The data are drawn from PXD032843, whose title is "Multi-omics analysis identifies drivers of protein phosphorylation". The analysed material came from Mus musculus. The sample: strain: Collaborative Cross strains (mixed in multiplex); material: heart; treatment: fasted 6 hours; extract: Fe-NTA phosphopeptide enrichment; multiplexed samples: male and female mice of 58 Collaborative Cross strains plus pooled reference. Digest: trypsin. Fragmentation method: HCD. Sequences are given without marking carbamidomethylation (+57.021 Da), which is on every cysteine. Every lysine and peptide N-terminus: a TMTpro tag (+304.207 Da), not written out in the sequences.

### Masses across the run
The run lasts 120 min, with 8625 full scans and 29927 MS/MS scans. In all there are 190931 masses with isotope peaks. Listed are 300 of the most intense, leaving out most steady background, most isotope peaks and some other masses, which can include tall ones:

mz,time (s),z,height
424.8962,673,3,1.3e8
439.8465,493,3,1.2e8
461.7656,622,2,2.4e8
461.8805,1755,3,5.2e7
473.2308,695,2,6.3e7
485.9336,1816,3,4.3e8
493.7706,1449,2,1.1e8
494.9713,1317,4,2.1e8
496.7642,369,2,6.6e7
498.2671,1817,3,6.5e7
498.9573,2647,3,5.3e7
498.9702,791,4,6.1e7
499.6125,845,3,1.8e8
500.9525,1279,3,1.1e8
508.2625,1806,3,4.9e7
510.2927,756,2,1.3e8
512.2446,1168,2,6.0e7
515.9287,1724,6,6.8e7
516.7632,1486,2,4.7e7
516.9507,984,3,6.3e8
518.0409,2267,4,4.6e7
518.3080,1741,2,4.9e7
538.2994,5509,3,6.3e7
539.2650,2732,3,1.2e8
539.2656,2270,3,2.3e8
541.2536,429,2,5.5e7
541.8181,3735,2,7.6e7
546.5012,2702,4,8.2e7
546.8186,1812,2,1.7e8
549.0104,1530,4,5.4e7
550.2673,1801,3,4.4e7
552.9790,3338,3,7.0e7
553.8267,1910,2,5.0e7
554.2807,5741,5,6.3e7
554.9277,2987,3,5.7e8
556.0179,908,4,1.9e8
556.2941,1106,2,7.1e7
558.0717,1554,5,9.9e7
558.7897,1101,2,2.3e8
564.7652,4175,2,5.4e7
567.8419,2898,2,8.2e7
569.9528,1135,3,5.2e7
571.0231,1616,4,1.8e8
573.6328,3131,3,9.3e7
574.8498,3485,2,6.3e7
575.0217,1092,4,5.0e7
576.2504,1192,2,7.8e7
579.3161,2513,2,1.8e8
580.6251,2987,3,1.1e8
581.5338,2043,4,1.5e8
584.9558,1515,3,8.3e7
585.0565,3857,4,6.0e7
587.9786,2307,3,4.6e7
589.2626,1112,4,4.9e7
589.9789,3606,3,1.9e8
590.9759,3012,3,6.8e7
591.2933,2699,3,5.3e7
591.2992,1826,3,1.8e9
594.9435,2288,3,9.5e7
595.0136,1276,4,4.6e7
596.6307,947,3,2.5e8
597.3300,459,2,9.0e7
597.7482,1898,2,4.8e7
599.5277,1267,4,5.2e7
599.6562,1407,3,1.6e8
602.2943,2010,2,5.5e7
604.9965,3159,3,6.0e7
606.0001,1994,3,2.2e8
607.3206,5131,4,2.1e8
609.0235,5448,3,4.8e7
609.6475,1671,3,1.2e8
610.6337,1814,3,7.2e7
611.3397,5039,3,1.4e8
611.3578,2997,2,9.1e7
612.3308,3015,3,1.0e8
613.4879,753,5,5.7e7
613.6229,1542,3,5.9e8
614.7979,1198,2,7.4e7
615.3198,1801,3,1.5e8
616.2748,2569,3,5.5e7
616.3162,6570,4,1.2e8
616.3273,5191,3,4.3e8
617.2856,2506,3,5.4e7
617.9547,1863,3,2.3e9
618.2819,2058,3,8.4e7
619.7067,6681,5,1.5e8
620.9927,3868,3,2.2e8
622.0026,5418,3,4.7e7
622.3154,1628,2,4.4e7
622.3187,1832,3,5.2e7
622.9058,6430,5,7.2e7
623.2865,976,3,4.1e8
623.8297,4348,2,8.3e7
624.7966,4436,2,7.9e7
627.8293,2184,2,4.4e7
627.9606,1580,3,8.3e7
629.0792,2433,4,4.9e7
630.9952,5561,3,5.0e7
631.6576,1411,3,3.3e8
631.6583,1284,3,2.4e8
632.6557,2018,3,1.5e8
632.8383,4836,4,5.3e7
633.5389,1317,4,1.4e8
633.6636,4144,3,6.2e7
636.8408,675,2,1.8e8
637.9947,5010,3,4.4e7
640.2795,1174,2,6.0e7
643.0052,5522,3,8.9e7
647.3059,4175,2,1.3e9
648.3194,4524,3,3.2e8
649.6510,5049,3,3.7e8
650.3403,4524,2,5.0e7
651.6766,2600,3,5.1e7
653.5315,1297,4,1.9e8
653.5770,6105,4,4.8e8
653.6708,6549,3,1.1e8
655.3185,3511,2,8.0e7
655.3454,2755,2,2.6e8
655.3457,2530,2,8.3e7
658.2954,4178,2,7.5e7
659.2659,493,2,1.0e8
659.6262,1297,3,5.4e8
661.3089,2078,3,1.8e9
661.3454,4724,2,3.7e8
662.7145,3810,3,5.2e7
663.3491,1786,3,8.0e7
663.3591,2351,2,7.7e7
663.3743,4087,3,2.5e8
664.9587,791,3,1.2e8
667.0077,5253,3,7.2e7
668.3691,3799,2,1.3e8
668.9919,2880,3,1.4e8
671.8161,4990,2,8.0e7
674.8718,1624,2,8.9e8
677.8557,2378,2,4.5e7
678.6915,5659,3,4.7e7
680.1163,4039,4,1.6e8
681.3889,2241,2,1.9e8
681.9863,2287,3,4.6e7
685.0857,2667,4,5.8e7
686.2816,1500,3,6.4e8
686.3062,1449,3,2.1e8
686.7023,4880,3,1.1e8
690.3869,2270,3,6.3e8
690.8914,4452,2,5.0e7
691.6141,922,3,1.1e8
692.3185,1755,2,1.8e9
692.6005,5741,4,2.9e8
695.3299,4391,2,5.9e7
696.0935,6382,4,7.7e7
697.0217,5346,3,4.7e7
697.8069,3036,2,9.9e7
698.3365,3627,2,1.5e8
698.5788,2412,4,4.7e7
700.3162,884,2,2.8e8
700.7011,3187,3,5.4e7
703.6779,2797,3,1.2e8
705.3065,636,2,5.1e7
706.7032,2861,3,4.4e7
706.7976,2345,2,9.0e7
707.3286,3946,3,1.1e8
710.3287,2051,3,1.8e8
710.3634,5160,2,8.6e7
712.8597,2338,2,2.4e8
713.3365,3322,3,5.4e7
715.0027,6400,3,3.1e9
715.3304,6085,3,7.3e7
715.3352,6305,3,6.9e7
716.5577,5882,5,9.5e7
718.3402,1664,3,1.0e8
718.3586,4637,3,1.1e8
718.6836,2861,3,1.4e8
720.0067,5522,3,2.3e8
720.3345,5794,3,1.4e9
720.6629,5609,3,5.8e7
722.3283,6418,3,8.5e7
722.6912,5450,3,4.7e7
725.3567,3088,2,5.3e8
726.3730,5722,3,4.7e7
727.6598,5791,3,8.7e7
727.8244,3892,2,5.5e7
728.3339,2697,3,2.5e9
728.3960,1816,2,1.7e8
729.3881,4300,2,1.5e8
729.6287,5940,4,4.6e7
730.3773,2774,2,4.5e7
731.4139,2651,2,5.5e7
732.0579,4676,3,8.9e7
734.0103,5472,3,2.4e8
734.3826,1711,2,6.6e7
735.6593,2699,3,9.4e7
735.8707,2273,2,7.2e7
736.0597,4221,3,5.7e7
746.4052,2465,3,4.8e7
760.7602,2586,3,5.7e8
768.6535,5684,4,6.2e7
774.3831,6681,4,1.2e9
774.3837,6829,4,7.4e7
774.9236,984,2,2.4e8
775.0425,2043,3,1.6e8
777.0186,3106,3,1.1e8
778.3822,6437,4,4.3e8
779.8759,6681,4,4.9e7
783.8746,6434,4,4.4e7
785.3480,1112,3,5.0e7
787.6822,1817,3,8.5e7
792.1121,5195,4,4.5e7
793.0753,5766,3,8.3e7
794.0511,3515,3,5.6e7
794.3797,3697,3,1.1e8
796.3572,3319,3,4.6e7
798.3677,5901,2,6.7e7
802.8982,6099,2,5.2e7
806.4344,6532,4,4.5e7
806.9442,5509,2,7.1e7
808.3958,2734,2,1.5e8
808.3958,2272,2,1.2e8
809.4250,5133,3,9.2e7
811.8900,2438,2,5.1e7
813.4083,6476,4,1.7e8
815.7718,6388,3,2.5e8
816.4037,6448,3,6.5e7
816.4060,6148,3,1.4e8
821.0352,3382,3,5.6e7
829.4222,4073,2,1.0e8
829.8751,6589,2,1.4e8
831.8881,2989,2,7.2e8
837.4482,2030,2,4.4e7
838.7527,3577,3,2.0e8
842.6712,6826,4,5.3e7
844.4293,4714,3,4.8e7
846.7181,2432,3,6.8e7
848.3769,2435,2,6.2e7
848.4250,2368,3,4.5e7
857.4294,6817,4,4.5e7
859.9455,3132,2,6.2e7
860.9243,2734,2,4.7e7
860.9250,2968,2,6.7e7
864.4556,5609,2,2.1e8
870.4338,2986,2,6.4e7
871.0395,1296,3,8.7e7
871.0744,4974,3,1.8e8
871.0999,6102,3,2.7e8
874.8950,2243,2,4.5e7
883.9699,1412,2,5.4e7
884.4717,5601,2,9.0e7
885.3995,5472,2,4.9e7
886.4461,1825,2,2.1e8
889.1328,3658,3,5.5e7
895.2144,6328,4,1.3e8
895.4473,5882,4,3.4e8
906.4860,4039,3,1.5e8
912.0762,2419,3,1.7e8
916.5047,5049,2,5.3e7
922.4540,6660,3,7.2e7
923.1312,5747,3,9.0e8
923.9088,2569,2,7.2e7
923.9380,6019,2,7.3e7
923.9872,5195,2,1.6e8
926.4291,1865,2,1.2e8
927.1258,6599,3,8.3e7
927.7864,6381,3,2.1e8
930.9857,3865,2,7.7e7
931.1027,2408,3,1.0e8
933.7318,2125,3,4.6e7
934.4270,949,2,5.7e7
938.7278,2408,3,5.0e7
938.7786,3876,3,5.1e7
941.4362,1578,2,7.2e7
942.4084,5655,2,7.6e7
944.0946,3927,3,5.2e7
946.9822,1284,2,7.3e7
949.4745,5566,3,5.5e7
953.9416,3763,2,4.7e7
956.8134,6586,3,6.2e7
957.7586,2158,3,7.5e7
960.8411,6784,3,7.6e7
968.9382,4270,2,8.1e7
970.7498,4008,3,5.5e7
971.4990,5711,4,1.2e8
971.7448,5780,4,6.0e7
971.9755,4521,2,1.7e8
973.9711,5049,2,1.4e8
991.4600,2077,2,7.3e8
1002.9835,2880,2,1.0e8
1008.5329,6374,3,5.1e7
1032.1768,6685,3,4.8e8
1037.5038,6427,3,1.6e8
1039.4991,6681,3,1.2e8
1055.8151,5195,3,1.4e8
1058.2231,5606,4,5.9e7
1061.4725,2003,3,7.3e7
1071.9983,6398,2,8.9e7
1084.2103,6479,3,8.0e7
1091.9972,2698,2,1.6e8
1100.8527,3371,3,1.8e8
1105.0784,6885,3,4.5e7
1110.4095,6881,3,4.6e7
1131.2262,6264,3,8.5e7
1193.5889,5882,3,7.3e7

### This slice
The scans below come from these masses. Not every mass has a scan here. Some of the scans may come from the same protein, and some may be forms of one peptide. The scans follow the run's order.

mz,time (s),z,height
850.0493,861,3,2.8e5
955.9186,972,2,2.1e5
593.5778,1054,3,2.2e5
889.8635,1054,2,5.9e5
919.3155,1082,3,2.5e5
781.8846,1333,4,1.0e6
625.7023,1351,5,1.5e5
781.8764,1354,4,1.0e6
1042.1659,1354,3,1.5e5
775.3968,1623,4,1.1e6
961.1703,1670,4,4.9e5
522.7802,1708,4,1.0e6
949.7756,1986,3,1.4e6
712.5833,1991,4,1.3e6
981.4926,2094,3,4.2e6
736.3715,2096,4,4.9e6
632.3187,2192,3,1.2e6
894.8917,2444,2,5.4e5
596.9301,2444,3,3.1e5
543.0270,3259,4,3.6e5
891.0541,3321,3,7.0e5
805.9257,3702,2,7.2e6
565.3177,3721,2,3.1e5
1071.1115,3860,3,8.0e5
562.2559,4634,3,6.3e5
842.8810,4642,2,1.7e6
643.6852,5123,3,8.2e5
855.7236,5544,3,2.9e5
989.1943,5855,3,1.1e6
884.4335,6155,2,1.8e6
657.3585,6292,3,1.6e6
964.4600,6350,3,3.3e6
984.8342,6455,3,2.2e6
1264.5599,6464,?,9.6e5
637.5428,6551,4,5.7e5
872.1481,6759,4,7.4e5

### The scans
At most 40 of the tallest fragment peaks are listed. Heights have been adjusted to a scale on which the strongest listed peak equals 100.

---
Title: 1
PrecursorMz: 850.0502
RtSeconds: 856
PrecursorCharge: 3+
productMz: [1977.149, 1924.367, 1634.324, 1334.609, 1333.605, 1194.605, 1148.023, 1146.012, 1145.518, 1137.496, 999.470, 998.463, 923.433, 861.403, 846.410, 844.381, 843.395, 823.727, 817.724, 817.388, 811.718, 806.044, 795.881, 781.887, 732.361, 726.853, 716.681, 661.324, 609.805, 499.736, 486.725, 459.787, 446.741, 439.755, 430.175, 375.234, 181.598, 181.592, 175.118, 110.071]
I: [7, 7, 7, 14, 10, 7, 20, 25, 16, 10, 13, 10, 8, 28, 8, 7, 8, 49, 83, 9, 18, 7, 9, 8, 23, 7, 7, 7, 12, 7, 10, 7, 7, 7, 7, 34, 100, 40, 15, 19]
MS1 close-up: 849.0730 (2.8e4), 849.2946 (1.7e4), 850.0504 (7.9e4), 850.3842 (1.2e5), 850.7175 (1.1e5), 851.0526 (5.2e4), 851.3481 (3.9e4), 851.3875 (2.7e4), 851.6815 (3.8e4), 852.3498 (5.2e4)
Candidate sequences:
  S[Phospho]RSQEQDTSFHEANGDTVR (prob. 65%)
  SRS[Phospho]QEQDTSFHEANGDTVR (prob. 30%)
Positional isomers that this scan does not fully resolve.
From: Serine/threonine/tyrosine-interacting-like protein 2 (Styxl2, Q148W8)
Ions assigned, taking the likeliest candidate: 375.23 is y3, 861.40 is y8, 732.36 is y7, 110.07 is immonium H, 175.12 is y1, 1334.61 is y12 iso1, 609.81 is b8-H3PO4++, 486.73 is b5++, 998.46 is y9, 1333.61 is y12, 817.39 is parent-H3PO4+++, 843.40 is b4, 726.85 is b10-H3PO4++, 661.32 is y6, 499.74 is y9++

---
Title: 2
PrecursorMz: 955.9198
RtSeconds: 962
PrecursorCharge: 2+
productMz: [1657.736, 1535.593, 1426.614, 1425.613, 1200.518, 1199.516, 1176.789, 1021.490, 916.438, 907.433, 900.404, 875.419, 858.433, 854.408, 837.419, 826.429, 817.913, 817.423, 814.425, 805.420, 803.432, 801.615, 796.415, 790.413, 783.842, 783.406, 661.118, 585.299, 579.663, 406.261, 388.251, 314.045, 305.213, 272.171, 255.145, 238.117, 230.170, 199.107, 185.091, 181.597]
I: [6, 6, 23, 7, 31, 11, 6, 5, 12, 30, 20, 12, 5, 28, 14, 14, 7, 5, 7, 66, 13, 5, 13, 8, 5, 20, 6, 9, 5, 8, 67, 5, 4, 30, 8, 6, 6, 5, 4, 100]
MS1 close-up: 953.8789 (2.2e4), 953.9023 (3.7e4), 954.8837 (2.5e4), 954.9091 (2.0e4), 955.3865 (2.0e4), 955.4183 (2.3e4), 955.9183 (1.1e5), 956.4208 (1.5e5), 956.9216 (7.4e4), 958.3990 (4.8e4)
Candidate sequences:
  T[Phospho]PEPSDGEESPEPR (prob. 90%)
From: Serine/threonine/tyrosine-interacting-like protein 2 (Styxl2, Q148W8)
Ions assigned: 272.17 is y2, 900.40 is y8, 1199.52 is y11, 585.30 is y5, 255.15 is y2-NH3, 1425.61 is y13, 305.21 is tag ion

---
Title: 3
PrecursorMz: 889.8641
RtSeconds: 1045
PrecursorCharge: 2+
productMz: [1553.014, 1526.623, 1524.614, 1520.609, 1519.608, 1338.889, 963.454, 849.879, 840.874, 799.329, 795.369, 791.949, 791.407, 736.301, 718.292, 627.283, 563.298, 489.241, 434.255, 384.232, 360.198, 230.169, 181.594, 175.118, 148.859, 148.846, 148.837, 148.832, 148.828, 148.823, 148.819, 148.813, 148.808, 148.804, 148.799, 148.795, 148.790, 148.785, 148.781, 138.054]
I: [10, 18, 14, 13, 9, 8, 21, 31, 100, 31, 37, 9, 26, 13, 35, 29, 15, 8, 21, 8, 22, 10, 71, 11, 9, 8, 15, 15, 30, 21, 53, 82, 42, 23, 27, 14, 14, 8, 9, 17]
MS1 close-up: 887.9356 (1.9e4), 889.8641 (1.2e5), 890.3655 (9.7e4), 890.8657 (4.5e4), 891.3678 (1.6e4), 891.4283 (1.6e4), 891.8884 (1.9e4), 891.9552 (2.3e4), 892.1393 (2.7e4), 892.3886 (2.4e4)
Candidate sequences:
  EELDGDCS[Phospho]EAGGR (prob. 99%)
From: Serine/threonine/tyrosine-interacting-like protein 2 (Styxl2, Q148W8)
Ions assigned: 840.87 is parent-H3PO4++, 718.29 is y7-H3PO4, 791.41 is b4, 360.20 is y4, 963.45 is b6, 434.26 is b1, 563.30 is b2, 175.12 is y1, 489.24 is y5

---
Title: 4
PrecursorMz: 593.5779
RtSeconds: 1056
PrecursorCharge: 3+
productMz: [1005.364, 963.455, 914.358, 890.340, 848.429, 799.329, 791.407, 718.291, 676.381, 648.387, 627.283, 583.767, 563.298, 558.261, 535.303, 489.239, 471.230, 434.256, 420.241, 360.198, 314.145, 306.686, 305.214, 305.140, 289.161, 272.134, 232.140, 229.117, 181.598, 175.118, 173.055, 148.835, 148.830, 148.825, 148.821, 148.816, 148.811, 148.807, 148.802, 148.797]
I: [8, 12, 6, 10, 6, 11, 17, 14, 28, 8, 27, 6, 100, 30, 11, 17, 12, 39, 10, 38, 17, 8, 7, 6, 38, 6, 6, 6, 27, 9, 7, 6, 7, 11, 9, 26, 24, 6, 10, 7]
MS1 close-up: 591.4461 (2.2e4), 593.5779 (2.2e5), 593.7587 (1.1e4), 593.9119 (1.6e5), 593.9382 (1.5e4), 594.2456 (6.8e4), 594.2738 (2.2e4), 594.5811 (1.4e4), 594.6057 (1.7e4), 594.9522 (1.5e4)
The same neutral mass as scan 3, at another charge and at about the same time. The peaks in common include that scan's b1, b2, b4, b6, y1, y4 and y5.
Candidate sequences:
  EELDGDCS[Phospho]EAGGR (prob. 99%)
From: Serine/threonine/tyrosine-interacting-like protein 2 (Styxl2, Q148W8)
Ions assigned: 563.30 is b2, 434.26 is b1, 360.20 is y4, 289.16 is y3, 558.26 is y6-H3PO4, 676.38 is b3, 489.24 is y5, 791.41 is b4, 718.29 is y7-H3PO4, 471.23 is y5-H2O, 963.46 is b6, 535.30 is a2, 890.34 is y9-H3PO4, 175.12 is y1, 1005.36 is y10-H3PO4, 648.39 is a3, 173.06 is DG internal, 305.21 is tag ion, 229.12 is LD internal, 232.14 is y2, 272.13 is y3-NH3, 848.43 is b5

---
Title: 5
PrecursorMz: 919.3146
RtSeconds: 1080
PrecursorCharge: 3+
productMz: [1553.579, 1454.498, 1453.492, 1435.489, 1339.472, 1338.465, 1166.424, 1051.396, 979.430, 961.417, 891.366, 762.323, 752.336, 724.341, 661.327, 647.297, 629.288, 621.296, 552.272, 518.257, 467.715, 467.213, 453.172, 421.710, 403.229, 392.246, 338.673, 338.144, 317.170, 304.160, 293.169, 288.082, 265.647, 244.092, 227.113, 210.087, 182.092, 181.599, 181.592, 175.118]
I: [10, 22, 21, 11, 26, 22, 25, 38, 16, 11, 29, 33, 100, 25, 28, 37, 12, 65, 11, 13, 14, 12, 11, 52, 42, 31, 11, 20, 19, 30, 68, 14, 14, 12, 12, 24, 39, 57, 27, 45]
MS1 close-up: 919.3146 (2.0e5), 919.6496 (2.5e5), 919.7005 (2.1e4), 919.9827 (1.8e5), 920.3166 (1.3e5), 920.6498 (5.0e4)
Candidate sequences:
  SCS[Phospho]MSS[Phospho]AQDGDDCEDEDVER (prob. 55%)
  SCS[Phospho]MS[Phospho]SAQDGDDCEDEDVER (prob. 35%)
  SCSMS[Phospho]S[Phospho]AQDGDDCEDEDVER (prob. 5%)
Positional isomers that this scan does not fully resolve.
From: Serine/threonine/tyrosine-interacting-like protein 2 (Styxl2, Q148W8)
Ions assigned, taking the likeliest candidate: 752.34 is b4-H3PO4, 621.30 is b3-H3PO4, 175.12 is y1, 403.23 is y3, 1051.40 is y8, 647.30 is y5, 762.32 is y6, 392.25 is b1, 304.16 is y2, 891.37 is y7, 1339.47 is y11 iso1, 1166.42 is y9, 1338.47 is y11, 1454.50 is y12 iso1, 1453.49 is y12, 288.08 is DGD internal, 518.26 is y4, 629.29 is y5-H2O, 244.09 is QD internal, 552.27 is b2, 1435.49 is y12-H2O

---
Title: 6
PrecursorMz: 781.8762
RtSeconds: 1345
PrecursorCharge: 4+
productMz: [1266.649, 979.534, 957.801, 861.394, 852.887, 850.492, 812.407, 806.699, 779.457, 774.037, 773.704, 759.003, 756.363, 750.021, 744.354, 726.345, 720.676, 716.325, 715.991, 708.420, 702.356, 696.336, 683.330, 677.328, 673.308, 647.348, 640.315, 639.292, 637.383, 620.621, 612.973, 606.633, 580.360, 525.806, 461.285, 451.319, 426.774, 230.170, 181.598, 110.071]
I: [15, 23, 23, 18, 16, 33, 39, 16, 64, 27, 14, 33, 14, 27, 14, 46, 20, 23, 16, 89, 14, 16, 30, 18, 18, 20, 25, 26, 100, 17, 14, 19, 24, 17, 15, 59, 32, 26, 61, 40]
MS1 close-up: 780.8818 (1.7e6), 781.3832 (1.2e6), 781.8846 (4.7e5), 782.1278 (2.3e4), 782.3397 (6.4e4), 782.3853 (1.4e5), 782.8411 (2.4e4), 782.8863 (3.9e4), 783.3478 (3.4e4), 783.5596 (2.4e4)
Candidate sequences:
  KDS[Phospho]EAGDGGSEHGTEEAAAGEK (prob. 99%)
From: Serine/threonine/tyrosine-interacting-like protein 2 (Styxl2, Q148W8)
Ions assigned: 637.38 is y3, 708.42 is y4, 779.46 is y5, 451.32 is y1, 110.07 is immonium H, 812.41 is b11-H3PO4++, 759.00 is b16+++, 850.49 is y6, 426.77 is b2++, 639.29 is b13+++, 580.36 is y2, 979.53 is y7, 716.33 is b15+++ iso1, 647.35 is b7-H3PO4++, 861.39 is b11++, 525.81 is b4-H3PO4++, 696.34 is b7++, 715.99 is b15+++, 852.89 is b11-NH3++, 1266.65 is y10, 461.29 is b3-H3PO4++, 702.36 is y11++, 744.35 is b9-H2O++

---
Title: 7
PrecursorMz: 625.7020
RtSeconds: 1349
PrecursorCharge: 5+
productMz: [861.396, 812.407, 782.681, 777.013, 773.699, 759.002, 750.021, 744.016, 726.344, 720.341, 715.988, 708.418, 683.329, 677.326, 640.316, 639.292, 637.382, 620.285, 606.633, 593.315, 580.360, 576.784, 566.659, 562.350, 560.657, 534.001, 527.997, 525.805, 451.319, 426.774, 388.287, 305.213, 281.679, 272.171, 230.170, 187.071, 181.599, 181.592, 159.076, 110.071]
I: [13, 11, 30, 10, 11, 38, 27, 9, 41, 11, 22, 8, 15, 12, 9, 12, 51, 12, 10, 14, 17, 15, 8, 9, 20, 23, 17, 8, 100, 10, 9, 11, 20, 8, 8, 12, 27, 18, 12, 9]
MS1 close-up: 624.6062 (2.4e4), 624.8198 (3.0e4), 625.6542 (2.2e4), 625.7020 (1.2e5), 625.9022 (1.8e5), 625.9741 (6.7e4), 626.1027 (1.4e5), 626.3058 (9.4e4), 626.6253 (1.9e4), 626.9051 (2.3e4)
The same neutral mass as scan 6, in a different charge state and at about the same time. The peaks in common include that scan's b11++, b13+++, b15+++, b16+++, y1, y2, y3 and y4.
Candidate sequences:
  KDS[Phospho]EAGDGGSEHGTEEAAAGEK (prob. 95%)
  KDSEAGDGGS[Phospho]EHGTEEAAAGEK (prob. 5%)
Positional isomers that this scan does not fully resolve.
From: Serine/threonine/tyrosine-interacting-like protein 2 (Styxl2, Q148W8)
Ions assigned, taking the likeliest candidate: 451.32 is y1, 637.38 is y3, 759.00 is b16+++, 782.68 is b17+++, 715.99 is b15+++, 281.68 is y2-H2O++, 580.36 is y2, 861.40 is b11++, 620.29 is b12+++, 187.07 is GE internal, 639.29 is b13+++, 159.08 is GT internal, 812.41 is b11-H3PO4++, 305.21 is tag ion, 426.77 is b2++, 562.35 is y2-H2O, 110.07 is immonium H, 525.81 is b4-H3PO4++, 708.42 is y4

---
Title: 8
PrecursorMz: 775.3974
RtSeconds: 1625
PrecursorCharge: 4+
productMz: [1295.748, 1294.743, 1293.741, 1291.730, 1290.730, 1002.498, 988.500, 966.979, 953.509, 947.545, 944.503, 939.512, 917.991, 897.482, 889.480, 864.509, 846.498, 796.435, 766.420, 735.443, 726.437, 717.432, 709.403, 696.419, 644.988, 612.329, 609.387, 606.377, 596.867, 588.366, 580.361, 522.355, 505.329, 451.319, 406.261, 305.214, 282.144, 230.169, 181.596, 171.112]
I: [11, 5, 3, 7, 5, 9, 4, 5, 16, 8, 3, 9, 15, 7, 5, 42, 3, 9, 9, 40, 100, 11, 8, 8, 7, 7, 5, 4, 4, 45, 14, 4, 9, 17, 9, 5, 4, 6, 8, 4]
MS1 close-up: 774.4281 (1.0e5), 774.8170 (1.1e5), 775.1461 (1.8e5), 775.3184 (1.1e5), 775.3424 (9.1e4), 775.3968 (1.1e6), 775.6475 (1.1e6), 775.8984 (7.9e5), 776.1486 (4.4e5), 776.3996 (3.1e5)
Candidate sequences:
  RKEST[Phospho]PETEEGAPTTSEEK (prob. 70%)
  RKES[Phospho]TPETEEGAPTTSEEK (prob. 25%)
Positional isomers that this scan does not fully resolve.
From: Small muscular protein (Smpx, Q9DC77)
Ions assigned, taking the likeliest candidate: 451.32 is y1, 953.51 is b12-H3PO4++, 917.99 is b11-H3PO4++, 580.36 is y2, 796.44 is y4, 1002.50 is b12++, 709.40 is y3, 644.99 is b11+++, 612.33 is y9++, 897.48 is y5, 966.98 is b11++, 305.21 is tag ion, 889.48 is b10-H3PO4++, 596.87 is b5-H3PO4++

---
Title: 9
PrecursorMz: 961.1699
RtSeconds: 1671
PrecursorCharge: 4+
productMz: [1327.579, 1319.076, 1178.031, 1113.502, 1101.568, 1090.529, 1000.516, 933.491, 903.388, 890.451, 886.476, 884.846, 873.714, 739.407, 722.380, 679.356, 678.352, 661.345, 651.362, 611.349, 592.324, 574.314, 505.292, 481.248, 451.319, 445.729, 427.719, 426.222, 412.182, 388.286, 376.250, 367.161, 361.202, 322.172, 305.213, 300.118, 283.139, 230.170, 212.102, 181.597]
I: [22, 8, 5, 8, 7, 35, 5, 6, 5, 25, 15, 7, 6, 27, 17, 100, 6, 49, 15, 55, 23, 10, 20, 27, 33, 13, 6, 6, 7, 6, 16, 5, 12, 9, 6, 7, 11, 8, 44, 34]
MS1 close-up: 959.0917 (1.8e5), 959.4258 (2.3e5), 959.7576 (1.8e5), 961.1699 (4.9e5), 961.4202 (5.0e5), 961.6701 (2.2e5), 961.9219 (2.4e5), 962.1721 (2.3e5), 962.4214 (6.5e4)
Candidate sequences:
  AESSPNAEPSDEGNSREHS[Phospho]AGSCTNFQCK (prob. 40%)
  AESSPNAEPSDEGNS[Phospho]REHSAGSCTNFQCK (prob. 30%)
  AESSPNAEPSDEGNSREHSAGS[Phospho]CTNFQCK (prob. 25%)
Positional isomers that this scan does not fully resolve.
From: SPARC-like protein 1 (Sparcl1, P70663)
Ions assigned, taking the likeliest candidate: 679.36 is b4, 611.35 is y2, 661.35 is b4-H2O, 212.10 is PN internal, 1090.53 is b8, 451.32 is y1, 739.41 is y3, 890.45 is b6, 592.32 is b3, 1327.58 is y21-H3PO4++, 505.29 is b2, 722.38 is y3-NH3, 376.25 is b1, 651.36 is a4, 886.48 is y4, 283.14 is PNA internal, 574.31 is b3-H2O, 1113.50 is y17-H3PO4++, 1101.57 is y6, 300.12 is PSD internal, 412.18 is PNAE internal, 305.21 is tag ion, 1178.03 is y18-H3PO4++, 1000.52 is y5

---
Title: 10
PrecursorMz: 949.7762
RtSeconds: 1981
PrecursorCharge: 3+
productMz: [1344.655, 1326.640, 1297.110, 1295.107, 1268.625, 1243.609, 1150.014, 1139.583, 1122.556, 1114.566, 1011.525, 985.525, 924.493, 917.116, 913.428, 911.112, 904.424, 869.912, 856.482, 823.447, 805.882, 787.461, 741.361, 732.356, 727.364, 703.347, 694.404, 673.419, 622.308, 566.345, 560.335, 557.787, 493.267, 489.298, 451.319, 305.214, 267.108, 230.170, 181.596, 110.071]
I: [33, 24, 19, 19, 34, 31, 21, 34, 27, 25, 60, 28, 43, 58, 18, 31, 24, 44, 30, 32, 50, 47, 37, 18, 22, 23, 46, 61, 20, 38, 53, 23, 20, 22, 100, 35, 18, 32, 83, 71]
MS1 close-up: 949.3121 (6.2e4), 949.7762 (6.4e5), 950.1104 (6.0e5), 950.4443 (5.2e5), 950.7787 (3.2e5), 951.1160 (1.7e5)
Candidate sequences:
  PSALNS[Phospho]EEETHEQSTEQDK (prob. 99%)
From: SPARC-like protein 1 (Sparcl1, P70663)
Ions assigned: 451.32 is y1, 110.07 is immonium H, 673.42 is b4, 1011.53 is y6, 917.12 is parent-H3PO4+++, 560.34 is b3, 805.88 is b12-H3PO4++, 787.46 is b5, 694.40 is y3, 869.91 is b13-H3PO4++, 924.49 is y5, 566.35 is y2, 741.36 is b11-H3PO4++, 305.21 is tag ion, 1268.63 is y8, 1139.58 is y7, 1344.66 is b10-H3PO4, 823.45 is y4, 1243.61 is b9-H3PO4, 856.48 is b6-H3PO4, 985.53 is b7-H3PO4, 1122.56 is y7-NH3, 1114.57 is b8-H3PO4, 703.35 is y9++, 489.30 is b2, 1150.01 is b18-H3PO4++, 267.11 is HE internal, 913.43 is b14-H3PO4++

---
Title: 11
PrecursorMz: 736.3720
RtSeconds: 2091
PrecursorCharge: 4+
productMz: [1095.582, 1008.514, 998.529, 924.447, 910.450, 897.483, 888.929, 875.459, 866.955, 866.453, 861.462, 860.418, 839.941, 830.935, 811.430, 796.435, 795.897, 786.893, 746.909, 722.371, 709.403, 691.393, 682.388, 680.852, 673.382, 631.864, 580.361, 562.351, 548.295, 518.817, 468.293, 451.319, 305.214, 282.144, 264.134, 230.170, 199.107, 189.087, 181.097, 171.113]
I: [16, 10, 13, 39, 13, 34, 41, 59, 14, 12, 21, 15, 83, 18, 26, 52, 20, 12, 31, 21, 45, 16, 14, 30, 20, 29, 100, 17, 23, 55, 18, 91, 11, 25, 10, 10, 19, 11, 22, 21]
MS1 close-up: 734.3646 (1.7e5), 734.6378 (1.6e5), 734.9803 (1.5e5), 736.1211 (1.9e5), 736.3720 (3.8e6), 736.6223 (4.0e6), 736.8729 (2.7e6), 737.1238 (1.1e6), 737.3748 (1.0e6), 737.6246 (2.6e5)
Candidate sequences:
  KES[Phospho]TPETEEGAPTTSEEK (prob. 80%)
  KEST[Phospho]PETEEGAPTTSEEK (prob. 20%)
Positional isomers that this scan does not fully resolve.
From: Small muscular protein (Smpx, Q9DC77)
Ions assigned, taking the likeliest candidate: 580.36 is y2, 451.32 is y1, 839.94 is b10-H3PO4++, 875.46 is b11-H3PO4++, 518.82 is b4-H3PO4++, 796.44 is y4, 709.40 is y3, 888.93 is b10++, 924.45 is b11++, 897.48 is y5, 746.91 is b8-H3PO4++, 680.85 is b6++, 631.86 is b6-H3PO4++, 811.43 is b9-H3PO4++, 548.30 is y7++, 181.10 is TP-H2O internal, 722.37 is b7-H2O++, 171.11 is TP-CO internal, 795.90 is b8++, 199.11 is TP internal, 468.29 is b3-H3PO4++, 562.35 is y2-H2O, 1095.58 is y7, 691.39 is y3-H2O, 860.42 is b9++, 682.39 is b7-H3PO4++, 998.53 is y6, 786.89 is b8-H2O++, 305.21 is tag ion, 189.09 is TS internal

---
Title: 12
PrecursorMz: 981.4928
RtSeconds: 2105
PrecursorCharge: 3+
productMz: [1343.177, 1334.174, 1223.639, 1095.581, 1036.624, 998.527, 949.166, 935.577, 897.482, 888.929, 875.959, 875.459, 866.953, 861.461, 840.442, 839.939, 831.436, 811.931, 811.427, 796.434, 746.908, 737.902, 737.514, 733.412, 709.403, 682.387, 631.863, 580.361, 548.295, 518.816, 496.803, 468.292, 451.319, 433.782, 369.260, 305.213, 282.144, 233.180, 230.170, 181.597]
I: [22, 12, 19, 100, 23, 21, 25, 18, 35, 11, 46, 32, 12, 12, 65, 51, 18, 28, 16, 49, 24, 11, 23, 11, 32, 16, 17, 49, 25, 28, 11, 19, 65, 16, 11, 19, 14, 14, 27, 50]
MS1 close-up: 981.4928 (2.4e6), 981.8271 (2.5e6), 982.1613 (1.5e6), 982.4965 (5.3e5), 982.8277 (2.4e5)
Candidate sequences:
  KES[Phospho]TPETEEGAPTTSEEK (prob. 95%)
From: Small muscular protein (Smpx, Q9DC77)
Ions assigned: 1095.58 is y7, 840.44 is b10-H3PO4++ iso1, 451.32 is y1, 839.94 is b10-H3PO4++, 580.36 is y2, 796.43 is y4, 875.96 is b11-H3PO4++ iso1, 897.48 is y5, 875.46 is b11-H3PO4++, 709.40 is y3, 811.93 is b9-H3PO4++ iso1, 518.82 is b4-H3PO4++, 548.30 is y7++, 746.91 is b8-H3PO4++, 1036.62 is b4-H3PO4, 737.51 is b1, 998.53 is y6, 1223.64 is y9, 468.29 is b3-H3PO4++, 305.21 is tag ion, 935.58 is b3-H3PO4, 631.86 is b6-H3PO4++, 433.78 is b2++, 682.39 is b7-H3PO4++, 811.43 is b9-H3PO4++, 369.26 is b1++, 888.93 is b10++

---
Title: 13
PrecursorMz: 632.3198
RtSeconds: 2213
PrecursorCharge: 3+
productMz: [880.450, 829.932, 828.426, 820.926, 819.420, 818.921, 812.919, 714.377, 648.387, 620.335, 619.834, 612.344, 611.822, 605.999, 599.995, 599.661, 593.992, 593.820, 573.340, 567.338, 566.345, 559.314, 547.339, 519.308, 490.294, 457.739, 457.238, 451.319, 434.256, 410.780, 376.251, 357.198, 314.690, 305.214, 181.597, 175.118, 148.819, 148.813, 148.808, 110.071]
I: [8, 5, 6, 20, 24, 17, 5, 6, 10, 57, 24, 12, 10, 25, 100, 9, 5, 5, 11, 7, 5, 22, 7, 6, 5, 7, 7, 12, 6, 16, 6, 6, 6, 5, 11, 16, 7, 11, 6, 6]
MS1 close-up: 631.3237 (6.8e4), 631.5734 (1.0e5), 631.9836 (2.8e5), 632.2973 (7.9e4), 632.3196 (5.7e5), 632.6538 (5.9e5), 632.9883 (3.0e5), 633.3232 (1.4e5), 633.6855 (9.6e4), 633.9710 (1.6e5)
Candidate sequences:
  ANS[Phospho]PPREFPPATAR (prob. 90%)
From: Proteasome inhibitor PI31 subunit (Psmf1, Q8BHL8)
Ions assigned: 619.83 is y11++, 559.31 is b3-H3PO4, 175.12 is y1, 612.34 is y6, 599.66 is parent-H3PO4+++, 376.25 is b1, 305.21 is tag ion, 490.29 is b2

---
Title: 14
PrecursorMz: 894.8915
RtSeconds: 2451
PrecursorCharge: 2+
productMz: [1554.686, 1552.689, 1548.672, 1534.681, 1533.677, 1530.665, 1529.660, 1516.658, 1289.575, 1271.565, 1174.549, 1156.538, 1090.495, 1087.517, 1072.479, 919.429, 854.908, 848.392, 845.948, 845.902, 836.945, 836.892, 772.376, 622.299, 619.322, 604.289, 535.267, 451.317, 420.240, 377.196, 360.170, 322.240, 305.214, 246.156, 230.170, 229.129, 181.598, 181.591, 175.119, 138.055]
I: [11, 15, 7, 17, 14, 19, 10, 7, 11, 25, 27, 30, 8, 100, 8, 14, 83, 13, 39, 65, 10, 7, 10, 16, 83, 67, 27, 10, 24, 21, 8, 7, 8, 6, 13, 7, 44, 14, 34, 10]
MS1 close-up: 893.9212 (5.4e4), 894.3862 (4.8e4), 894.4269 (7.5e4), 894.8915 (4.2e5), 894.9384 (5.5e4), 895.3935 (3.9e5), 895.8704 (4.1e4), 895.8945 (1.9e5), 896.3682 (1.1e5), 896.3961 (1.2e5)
Candidate sequences:
  DDS[Phospho]PAANDLEMAR (prob. 99%)
From: Sp110 nuclear body protein (Sp110, Q8BVK9)
Ions assigned: 1087.52 is y10, 619.32 is y5, 604.29 is b3-H3PO4, 845.90 is parent-H3PO4++, 175.12 is y1, 1156.54 is y11-H3PO4, 535.27 is b2, 1271.57 is y12-H3PO4, 420.24 is b1, 377.20 is y3, 919.43 is y8, 848.39 is y7, 772.38 is b5-H3PO4, 1072.48 is b8-H3PO4, 305.21 is tag ion, 360.17 is y3-NH3, 229.13 is y2-NH3, 246.16 is y2

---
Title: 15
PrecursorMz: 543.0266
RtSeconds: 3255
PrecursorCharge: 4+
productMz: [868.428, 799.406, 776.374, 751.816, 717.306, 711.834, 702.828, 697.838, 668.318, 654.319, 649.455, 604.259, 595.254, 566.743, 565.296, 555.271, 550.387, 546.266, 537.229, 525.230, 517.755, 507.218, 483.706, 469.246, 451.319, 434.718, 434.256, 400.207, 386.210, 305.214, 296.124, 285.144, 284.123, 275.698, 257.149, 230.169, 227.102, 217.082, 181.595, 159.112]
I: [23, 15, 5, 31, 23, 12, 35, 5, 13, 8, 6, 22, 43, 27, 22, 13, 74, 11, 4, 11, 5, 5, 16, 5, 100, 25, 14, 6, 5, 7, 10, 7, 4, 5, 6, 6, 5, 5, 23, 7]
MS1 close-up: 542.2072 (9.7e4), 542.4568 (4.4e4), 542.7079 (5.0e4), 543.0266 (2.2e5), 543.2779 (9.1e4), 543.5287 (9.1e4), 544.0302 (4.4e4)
Candidate sequences:
  EMPHS[Phospho]PSGPESVVK (prob. 99%)
From: Sp110 nuclear body protein (Sp110, Q8BVK9)
Ions assigned: 451.32 is y1, 550.39 is y2, 595.25 is b8-H2O++, 751.82 is b11-H2O++, 566.74 is b7-H2O++, 434.72 is b5-H3PO4++, 717.31 is b10++, 868.43 is y13++, 565.30 is b2, 604.26 is b8++, 483.71 is b5++, 799.41 is b4, 434.26 is b1, 555.27 is b8-H3PO4++, 668.32 is b10-H3PO4++, 711.83 is b11-H3PO4++, 305.21 is tag ion, 400.21 is b4++, 649.46 is y3, 227.10 is PE internal, 217.08 is ES internal, 275.70 is y2++, 284.12 is GPE internal

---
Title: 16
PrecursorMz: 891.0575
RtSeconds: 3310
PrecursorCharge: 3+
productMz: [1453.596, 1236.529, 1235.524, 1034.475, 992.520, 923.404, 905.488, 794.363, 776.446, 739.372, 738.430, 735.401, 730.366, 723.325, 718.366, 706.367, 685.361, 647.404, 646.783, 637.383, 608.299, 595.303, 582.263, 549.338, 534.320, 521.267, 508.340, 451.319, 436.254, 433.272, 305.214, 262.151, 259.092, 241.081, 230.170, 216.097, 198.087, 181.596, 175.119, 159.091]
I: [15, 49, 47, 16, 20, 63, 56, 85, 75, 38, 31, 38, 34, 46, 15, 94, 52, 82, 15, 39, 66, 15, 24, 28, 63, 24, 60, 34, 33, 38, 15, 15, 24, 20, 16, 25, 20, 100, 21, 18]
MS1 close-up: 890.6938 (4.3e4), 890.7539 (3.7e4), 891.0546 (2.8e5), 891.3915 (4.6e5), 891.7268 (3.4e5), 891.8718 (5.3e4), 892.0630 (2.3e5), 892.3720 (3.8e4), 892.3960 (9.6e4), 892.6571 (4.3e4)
Candidate sequences:
  QTLEESQSMGS[Phospho]WEADSSTASR (prob. 75%)
  QTLEESQS[Phospho]MGSWEADSSTASR (prob. 25%)
Positional isomers that this scan does not fully resolve.
From: Serine/threonine/tyrosine-interacting-like protein 2 (Styxl2, Q148W8)
Ions assigned, taking the likeliest candidate: 794.36 is y8, 647.40 is b3, 776.45 is b4, 608.30 is y6, 923.40 is y9, 534.32 is b2, 905.49 is b5, 1236.53 is y12-H3PO4 iso1, 1235.52 is y12-H3PO4, 723.33 is y7, 433.27 is b1, 216.10 is SQ internal, 521.27 is y5, 259.09 is EE internal, 175.12 is y1, 992.52 is b6, 198.09 is SQ-H2O internal, 241.08 is EE-H2O internal, 159.09 is immonium W, 1453.60 is y14-H3PO4, 262.15 is y2, 305.21 is tag ion

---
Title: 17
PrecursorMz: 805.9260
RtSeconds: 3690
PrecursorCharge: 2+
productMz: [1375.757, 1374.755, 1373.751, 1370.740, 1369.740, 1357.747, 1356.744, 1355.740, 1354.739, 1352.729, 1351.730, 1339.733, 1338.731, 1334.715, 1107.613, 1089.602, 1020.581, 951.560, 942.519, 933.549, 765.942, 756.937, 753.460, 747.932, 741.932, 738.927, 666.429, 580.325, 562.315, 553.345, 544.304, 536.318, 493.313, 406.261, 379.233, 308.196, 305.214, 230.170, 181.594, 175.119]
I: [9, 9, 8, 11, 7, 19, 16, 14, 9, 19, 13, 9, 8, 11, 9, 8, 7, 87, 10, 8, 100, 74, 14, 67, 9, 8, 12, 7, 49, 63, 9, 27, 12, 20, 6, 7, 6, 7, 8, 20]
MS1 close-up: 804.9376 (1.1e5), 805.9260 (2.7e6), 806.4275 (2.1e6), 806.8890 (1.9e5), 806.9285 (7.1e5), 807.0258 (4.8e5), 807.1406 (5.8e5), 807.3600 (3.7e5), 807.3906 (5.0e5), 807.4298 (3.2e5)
Candidate sequences:
  TSS[Phospho]PTSLPPLAR (prob. 90%)
From: Eukaryotic translation initiation factor 4 gamma 3 (Eif4g3, Q80XI3)
Ions assigned: 951.56 is y9, 756.94 is parent-H3PO4++, 553.35 is y5, 562.32 is b3-H3PO4, 536.32 is y5-NH3, 175.12 is y1, 406.26 is b1, 753.46 is y7, 666.43 is y6, 1107.61 is y11-H3PO4, 933.55 is y9-H2O, 1020.58 is y10-H3PO4, 308.20 is LPP internal, 305.21 is tag ion, 379.23 is PPLA internal

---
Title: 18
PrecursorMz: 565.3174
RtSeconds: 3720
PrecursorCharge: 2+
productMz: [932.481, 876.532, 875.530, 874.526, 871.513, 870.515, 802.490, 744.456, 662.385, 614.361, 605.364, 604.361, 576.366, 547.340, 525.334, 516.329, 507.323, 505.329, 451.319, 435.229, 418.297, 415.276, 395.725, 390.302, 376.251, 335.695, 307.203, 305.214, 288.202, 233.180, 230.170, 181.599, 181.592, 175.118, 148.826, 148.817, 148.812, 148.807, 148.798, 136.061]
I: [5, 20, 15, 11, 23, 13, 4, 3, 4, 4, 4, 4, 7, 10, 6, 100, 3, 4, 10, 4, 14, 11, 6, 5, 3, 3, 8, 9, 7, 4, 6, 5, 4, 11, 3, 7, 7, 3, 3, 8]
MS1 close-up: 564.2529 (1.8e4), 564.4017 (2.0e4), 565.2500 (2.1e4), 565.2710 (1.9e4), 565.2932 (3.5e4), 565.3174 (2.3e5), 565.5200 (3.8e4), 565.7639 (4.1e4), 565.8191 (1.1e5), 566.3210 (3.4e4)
Candidate sequences:
  LSAVS[Phospho]LR (prob. 60%)
From: Sorting nexin-17 (Snx17, Q8BVL3), if the peptide is right
Ions assigned: 516.33 is parent-H3PO4++, 418.30 is b1, 175.12 is y1, 305.21 is tag ion, 288.20 is y2, 576.37 is b3, 390.30 is a1, 505.33 is b2, 614.36 is y6-H3PO4, 744.46 is b5-H3PO4

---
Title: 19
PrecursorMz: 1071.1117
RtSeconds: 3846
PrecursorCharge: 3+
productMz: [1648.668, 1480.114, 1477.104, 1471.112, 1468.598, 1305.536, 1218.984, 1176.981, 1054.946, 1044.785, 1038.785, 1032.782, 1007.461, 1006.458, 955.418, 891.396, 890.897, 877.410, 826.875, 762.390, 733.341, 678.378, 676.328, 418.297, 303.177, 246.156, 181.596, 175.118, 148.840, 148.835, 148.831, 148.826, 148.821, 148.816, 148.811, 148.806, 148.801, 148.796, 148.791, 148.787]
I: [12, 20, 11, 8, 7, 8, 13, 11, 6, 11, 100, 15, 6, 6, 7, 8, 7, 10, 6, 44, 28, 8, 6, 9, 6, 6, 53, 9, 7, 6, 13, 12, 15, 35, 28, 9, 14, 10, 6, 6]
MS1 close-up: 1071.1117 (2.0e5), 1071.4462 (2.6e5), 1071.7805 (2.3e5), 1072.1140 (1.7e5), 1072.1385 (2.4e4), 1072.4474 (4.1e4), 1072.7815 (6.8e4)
Candidate sequences:
  LMEEREEEDGEEES[Phospho]EEDAGSMLGAR (prob. 90%)
From: Serine/threonine/tyrosine-interacting-like protein 2 (Styxl2, Q148W8)
Ions assigned: 762.39 is y8, 733.34 is b9++, 1648.67 is y16-H3PO4, 877.41 is y9, 175.12 is y1, 418.30 is b1, 678.38 is b3, 891.40 is b12++ iso1, 890.90 is b12++, 955.42 is b13++, 1007.46 is y10 iso1, 1006.46 is y10, 246.16 is y2, 303.18 is y3

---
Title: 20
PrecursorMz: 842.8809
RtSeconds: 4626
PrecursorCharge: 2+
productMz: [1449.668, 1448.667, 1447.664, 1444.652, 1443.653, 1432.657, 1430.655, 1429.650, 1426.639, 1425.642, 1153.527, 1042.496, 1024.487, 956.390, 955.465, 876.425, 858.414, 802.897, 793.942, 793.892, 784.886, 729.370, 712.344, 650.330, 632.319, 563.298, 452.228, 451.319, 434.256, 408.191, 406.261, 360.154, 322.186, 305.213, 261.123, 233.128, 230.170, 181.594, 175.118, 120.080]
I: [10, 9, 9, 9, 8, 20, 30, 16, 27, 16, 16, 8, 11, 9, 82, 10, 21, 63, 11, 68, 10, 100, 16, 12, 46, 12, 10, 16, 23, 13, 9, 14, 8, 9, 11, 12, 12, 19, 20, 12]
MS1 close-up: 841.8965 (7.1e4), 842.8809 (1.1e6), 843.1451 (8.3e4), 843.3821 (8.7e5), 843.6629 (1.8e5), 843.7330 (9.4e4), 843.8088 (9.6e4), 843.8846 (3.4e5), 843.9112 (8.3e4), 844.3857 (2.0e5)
Candidate sequences:
  EES[Phospho]PEPYFFR (prob. 99%)
From: Serine/threonine/tyrosine-interacting-like protein 2 (Styxl2, Q148W8)
Ions assigned: 729.37 is y5, 955.47 is y7, 793.89 is parent-H3PO4++, 632.32 is y4, 434.26 is b1, 858.41 is y6, 175.12 is y1, 712.34 is y5-NH3, 1153.53 is y9-H3PO4, 408.19 is PYF internal, 233.13 is PY-CO internal, 120.08 is immonium F, 563.30 is b2, 1024.49 is y8-H3PO4, 261.12 is PY internal, 452.23 is y3-NH3, 305.21 is tag ion, 956.39 is b5, 406.26 is a1, 322.19 is y2

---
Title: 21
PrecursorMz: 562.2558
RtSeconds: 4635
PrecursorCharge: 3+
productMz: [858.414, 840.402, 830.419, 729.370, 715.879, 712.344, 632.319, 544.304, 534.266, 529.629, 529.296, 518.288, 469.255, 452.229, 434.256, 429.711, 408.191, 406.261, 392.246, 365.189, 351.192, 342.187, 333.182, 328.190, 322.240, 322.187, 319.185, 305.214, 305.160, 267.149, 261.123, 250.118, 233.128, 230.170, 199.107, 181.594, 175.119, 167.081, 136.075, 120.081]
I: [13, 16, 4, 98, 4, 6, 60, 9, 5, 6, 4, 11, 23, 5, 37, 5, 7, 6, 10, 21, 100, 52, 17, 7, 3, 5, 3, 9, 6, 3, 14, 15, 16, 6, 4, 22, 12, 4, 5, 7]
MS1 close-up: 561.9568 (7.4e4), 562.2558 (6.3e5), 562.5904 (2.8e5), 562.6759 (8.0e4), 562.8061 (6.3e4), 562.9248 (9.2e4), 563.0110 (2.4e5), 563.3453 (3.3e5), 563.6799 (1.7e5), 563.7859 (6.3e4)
Same neutral mass as scan 20, in a different charge state and at about the same time. The peaks in common include that scan's b1, y1, y2, y4, y5 and y6.
Candidate sequences:
  EES[Phospho]PEPYFFR (prob. 99%)
From: Serine/threonine/tyrosine-interacting-like protein 2 (Styxl2, Q148W8)
Ions assigned: 729.37 is y5, 632.32 is y4, 434.26 is b1, 469.26 is y3, 365.19 is y5++, 840.40 is y6-H2O, 233.13 is PY-CO internal, 261.12 is PY internal, 858.41 is y6, 175.12 is y1, 305.21 is tag ion, 408.19 is PYF internal, 120.08 is immonium F, 406.26 is a1, 305.16 is y2-NH3, 712.34 is y5-NH3, 136.08 is immonium Y, 429.71 is y6++, 452.23 is y3-NH3, 322.19 is y2

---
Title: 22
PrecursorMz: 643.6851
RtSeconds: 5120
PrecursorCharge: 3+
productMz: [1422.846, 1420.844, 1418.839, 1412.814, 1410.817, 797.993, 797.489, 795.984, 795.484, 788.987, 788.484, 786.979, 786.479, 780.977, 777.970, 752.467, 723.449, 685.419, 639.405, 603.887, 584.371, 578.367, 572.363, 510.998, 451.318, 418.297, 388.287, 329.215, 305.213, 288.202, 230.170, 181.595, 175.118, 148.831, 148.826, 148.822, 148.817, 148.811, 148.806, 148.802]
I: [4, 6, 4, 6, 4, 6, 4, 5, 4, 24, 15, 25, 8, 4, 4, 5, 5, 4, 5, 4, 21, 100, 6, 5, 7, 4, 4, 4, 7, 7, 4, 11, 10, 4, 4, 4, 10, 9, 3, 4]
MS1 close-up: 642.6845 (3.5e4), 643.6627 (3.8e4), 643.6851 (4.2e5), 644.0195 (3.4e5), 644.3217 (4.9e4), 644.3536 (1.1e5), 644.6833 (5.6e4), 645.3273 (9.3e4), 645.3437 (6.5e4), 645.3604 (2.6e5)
Candidate sequences:
  LSSKLS[Phospho]AVS[Phospho]LR (prob. 45%)
  LS[Phospho]SKLSAVS[Phospho]LR (prob. 20%)
  LSS[Phospho]KLSAVS[Phospho]LR (prob. 20%)
Positional isomers that this scan does not fully resolve.
From: Sorting nexin-17 (Snx17, Q8BVL3)
Ions assigned, taking the likeliest candidate: 175.12 is y1, 288.20 is y2, 305.21 is tag ion, 639.41 is b7-H3PO4++, 418.30 is b1, 603.89 is b6-H3PO4++

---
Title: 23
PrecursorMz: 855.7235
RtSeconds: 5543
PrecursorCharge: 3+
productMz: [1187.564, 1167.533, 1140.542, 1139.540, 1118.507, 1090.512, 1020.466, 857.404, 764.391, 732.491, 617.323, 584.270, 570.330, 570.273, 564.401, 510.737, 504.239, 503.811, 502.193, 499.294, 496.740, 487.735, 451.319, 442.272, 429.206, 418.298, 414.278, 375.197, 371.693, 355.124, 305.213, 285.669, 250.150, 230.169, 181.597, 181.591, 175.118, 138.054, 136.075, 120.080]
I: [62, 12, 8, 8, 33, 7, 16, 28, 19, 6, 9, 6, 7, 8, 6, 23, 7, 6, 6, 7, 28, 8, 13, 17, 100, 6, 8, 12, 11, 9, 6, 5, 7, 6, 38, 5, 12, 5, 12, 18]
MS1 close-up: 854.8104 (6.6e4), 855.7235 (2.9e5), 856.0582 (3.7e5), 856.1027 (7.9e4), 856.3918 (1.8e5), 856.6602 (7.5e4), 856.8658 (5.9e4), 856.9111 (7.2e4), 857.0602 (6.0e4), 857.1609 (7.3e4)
Candidate sequences:
  HGAGDDYFIPS[Phospho]QEFLEAER (prob. 99%)
From: SPARC-like protein 1 (Sparcl1, P70663)
Ions assigned: 429.21 is b6++, 1187.56 is y10-H3PO4, 857.40 is b6, 510.74 is b7++, 764.39 is y6, 120.08 is immonium F, 442.27 is b1, 1020.47 is b7, 375.20 is y3, 136.08 is immonium Y, 175.12 is y1, 1167.53 is b8, 371.69 is b5++, 617.32 is y5, 1140.54 is a8 iso1, 1139.54 is a8, 414.28 is a1, 1090.51 is y9-H3PO4, 570.33 is b3, 250.15 is b2++, 499.29 is b2, 504.24 is y4, 584.27 is b8++, 305.21 is tag ion, 285.67 is b3++

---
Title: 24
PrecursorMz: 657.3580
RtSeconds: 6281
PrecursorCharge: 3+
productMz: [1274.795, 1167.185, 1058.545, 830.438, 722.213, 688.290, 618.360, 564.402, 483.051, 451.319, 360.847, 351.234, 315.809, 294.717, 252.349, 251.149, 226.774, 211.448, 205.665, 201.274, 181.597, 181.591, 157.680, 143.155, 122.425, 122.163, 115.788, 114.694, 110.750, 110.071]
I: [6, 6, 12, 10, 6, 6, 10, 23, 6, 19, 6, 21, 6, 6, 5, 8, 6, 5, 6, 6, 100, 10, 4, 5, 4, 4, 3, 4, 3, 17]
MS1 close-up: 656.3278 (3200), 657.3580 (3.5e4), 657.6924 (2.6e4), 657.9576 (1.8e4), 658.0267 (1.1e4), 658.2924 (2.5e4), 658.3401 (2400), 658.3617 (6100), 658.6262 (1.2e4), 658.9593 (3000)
Candidate sequences: none found

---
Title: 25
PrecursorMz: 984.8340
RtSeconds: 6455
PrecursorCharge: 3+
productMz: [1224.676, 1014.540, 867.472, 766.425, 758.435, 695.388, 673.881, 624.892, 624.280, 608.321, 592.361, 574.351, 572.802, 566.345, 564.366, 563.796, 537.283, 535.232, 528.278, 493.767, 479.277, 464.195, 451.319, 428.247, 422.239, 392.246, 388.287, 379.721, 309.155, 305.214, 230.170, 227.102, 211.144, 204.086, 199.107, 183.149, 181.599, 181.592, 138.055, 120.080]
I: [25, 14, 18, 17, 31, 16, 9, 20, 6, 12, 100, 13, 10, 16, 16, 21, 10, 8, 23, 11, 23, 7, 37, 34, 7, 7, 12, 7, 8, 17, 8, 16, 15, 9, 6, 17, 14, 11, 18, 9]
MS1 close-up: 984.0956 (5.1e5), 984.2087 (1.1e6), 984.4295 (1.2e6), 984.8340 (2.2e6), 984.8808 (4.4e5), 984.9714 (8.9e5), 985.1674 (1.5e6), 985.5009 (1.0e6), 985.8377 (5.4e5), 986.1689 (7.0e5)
Candidate sequences:
  SSLPS[Phospho]PMSAALSSQPLFTAEDK (prob. 99%)
From: Eukaryotic translation initiation factor 4 gamma 3 (Eif4g3, Q80XI3)
Ions assigned: 592.36 is b3, 451.32 is y1, 758.44 is b5-H3PO4, 1224.68 is y8, 479.28 is b2, 867.47 is y5, 183.15 is LP-CO internal, 305.21 is tag ion, 766.43 is y4, 695.39 is y3, 564.37 is a3, 566.35 is y2, 211.14 is LP internal, 1014.54 is y6, 574.35 is b3-H2O, 120.08 is immonium F, 392.25 is b1

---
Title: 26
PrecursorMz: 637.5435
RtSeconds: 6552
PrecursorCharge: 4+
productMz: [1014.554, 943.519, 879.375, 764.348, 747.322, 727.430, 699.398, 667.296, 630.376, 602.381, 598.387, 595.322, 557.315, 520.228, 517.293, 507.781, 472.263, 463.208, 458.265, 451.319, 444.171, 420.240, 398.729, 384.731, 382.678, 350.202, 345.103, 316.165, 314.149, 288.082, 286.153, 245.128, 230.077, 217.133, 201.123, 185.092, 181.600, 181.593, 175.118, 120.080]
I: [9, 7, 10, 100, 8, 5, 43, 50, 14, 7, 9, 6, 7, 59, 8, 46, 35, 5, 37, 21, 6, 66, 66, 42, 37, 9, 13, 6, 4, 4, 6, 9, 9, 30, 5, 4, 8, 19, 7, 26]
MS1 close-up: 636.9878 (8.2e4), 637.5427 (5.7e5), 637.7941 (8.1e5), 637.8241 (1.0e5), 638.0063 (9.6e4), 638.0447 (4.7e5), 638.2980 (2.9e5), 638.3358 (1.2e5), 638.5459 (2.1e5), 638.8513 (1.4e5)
Candidate sequences:
  DPLS[Phospho]PFAVGGDDLDPFGCQR (prob. 99%)
From: Proteasome inhibitor PI31 subunit (Psmf1, Q8BHL8)
Ions assigned: 764.35 is y6, 420.24 is b1, 520.23 is y4, 667.30 is y5, 699.40 is b4-H3PO4, 382.68 is y6++, 217.13 is PF-CO internal, 120.08 is immonium F, 630.38 is b3, 345.10 is GGDD internal, 879.38 is y7, 1014.55 is b7-H3PO4, 245.13 is PF internal, 230.08 is GGD internal, 517.29 is b2, 747.32 is y6-NH3, 175.12 is y1, 602.38 is a3, 943.52 is b6-H3PO4, 316.17 is PFA internal, 286.15 is y2-NH3, 463.21 is y3, 288.08 is GDD internal

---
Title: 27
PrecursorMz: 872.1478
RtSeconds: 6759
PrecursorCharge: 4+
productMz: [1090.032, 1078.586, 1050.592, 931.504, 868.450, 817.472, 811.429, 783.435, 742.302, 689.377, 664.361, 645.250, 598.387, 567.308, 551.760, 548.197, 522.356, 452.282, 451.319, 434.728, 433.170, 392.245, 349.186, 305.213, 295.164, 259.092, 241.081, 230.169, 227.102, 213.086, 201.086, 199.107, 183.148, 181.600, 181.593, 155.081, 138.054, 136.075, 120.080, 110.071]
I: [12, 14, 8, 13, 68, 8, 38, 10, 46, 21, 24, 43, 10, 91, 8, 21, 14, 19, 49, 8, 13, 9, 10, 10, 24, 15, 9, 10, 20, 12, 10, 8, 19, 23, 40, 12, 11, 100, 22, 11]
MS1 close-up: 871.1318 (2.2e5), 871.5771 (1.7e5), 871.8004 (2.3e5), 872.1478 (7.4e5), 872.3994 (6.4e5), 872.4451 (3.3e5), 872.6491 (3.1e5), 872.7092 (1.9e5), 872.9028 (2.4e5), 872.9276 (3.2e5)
Candidate sequences:
  FDPFGPIGTS[Phospho]PSGPNPDHLPPPGYDDMYL via the M+1 peak (prob. 55%)
  FDPFGPIGTSPSGPNPDHLPPPGY[Phospho]DDMYL via the M+1 peak (prob. 15%)
  FDPFGPIGT[Phospho]SPSGPNPDHLPPPGYDDMYL via the M+1 peak (prob. 10%)
  FDPFGPIGTSPS[Phospho]GPNPDHLPPPGYDDMYL via the M+1 peak (prob. 10%)
Positional isomers that this scan does not fully resolve.
From: Proteasome inhibitor PI31 subunit (Psmf1, Q8BHL8)
Ions assigned, taking the likeliest candidate: 136.08 is immonium Y, 567.31 is b2, 868.45 is b5, 645.25 is PPGYDD internal, 811.43 is b4, 664.36 is b3, 295.16 is y2, 120.08 is immonium F, 548.20 is PGYDD internal, 452.28 is b1, 1078.59 is b7, 433.17 is PGYD internal, 155.08 is GP internal, 213.09 is DP internal, 110.07 is immonium H, 783.44 is a4, 305.21 is tag ion, 349.19 is PPPG internal, 1050.59 is a7

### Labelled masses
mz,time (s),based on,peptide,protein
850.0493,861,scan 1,S[Phospho]RSQEQDTSFHEANGDTVR (site uncertain),Styxl2
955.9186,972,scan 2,T[Phospho]PEPSDGEESPEPR,Styxl2
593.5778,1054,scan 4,EELDGDCS[Phospho]EAGGR,Styxl2
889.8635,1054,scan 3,EELDGDCS[Phospho]EAGGR,Styxl2
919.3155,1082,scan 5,SCS[Phospho]MSS[Phospho]AQDGDDCEDEDVER (site uncertain),Styxl2
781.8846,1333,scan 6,KDS[Phospho]EAGDGGSEHGTEEAAAGEK,Styxl2
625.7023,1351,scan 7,KDS[Phospho]EAGDGGSEHGTEEAAAGEK (site uncertain),Styxl2
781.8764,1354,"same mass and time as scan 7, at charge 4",KDS[Phospho]EAGDGGSEHGTEEAAAGEK (site uncertain),Styxl2
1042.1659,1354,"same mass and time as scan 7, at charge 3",KDS[Phospho]EAGDGGSEHGTEEAAAGEK (site uncertain),Styxl2
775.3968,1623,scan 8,RKEST[Phospho]PETEEGAPTTSEEK (site uncertain),Smpx
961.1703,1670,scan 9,AESSPNAEPSDEGNSREHS[Phospho]AGSCTNFQCK (site uncertain),Sparcl1
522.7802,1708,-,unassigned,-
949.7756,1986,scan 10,PSALNS[Phospho]EEETHEQSTEQDK,Sparcl1
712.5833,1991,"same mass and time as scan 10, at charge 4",PSALNS[Phospho]EEETHEQSTEQDK,Sparcl1
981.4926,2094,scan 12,KES[Phospho]TPETEEGAPTTSEEK,Smpx
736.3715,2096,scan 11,KES[Phospho]TPETEEGAPTTSEEK (site uncertain),Smpx
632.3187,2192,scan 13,ANS[Phospho]PPREFPPATAR,Psmf1
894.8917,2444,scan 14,DDS[Phospho]PAANDLEMAR,Sp110
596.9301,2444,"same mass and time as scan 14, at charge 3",DDS[Phospho]PAANDLEMAR,Sp110
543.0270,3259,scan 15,EMPHS[Phospho]PSGPESVVK,Sp110
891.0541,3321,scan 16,QTLEESQSMGS[Phospho]WEADSSTASR (site uncertain),Styxl2
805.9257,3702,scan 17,TSS[Phospho]PTSLPPLAR,Eif4g3
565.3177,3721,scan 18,LSAVS[Phospho]LR (uncertain),"Snx17, if the peptide is right"
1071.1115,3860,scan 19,LMEEREEEDGEEES[Phospho]EEDAGSMLGAR,Styxl2
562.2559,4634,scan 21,EES[Phospho]PEPYFFR,Styxl2
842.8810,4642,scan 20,EES[Phospho]PEPYFFR,Styxl2
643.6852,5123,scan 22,LSSKLS[Phospho]AVS[Phospho]LR (site uncertain),Snx17
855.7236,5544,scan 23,HGAGDDYFIPS[Phospho]QEFLEAER,Sparcl1
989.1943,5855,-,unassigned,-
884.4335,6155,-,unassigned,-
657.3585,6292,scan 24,unassigned,-
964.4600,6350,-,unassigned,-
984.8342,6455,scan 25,SSLPS[Phospho]PMSAALSSQPLFTAEDK,Eif4g3
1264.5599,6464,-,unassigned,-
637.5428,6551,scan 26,DPLS[Phospho]PFAVGGDDLDPFGCQR,Psmf1
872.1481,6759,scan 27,FDPFGPIGTS[Phospho]PSGPNPDHLPPPGYDDMYL via the M+1 peak (site uncertain),Psmf1

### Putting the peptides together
- Scans 1, 2, 3, 4, 5, 6, 7, 16, 19, 20 and 21: 8 peptides of Serine/threonine/tyrosine-interacting-like protein 2 (Styxl2, Q148W8). These scans cover residues 278-302, 368-387, 496-508, 553-574, 630-650, 964-982, 1014-1023 and 1025-1038 of its 1138 residues.
- Scans 8, 11 and 12: 2 peptides of Small muscular protein (Smpx, Q9DC77). These scans cover residues 33-51 of its 85 residues.
- Scans 9, 10 and 23: 3 peptides of SPARC-like protein 1 (Sparcl1, P70663). These scans cover residues 65-83, 343-361 and 397-425 of its 650 residues.
- Scans 13, 26 and 27: 3 peptides of Proteasome inhibitor PI31 subunit (Psmf1, Q8BHL8). These scans cover residues 151-164, 186-205 and 243-271 of its 271 residues.
- Scans 14 and 15: 2 peptides of Sp110 nuclear body protein (Sp110, Q8BVK9). These scans cover residues 210-236 of its 445 residues.
- Scans 17 and 25: 2 peptides of Eukaryotic translation initiation factor 4 gamma 3 (Eif4g3, Q80XI3). These scans cover residues 265-298 of its 1579 residues.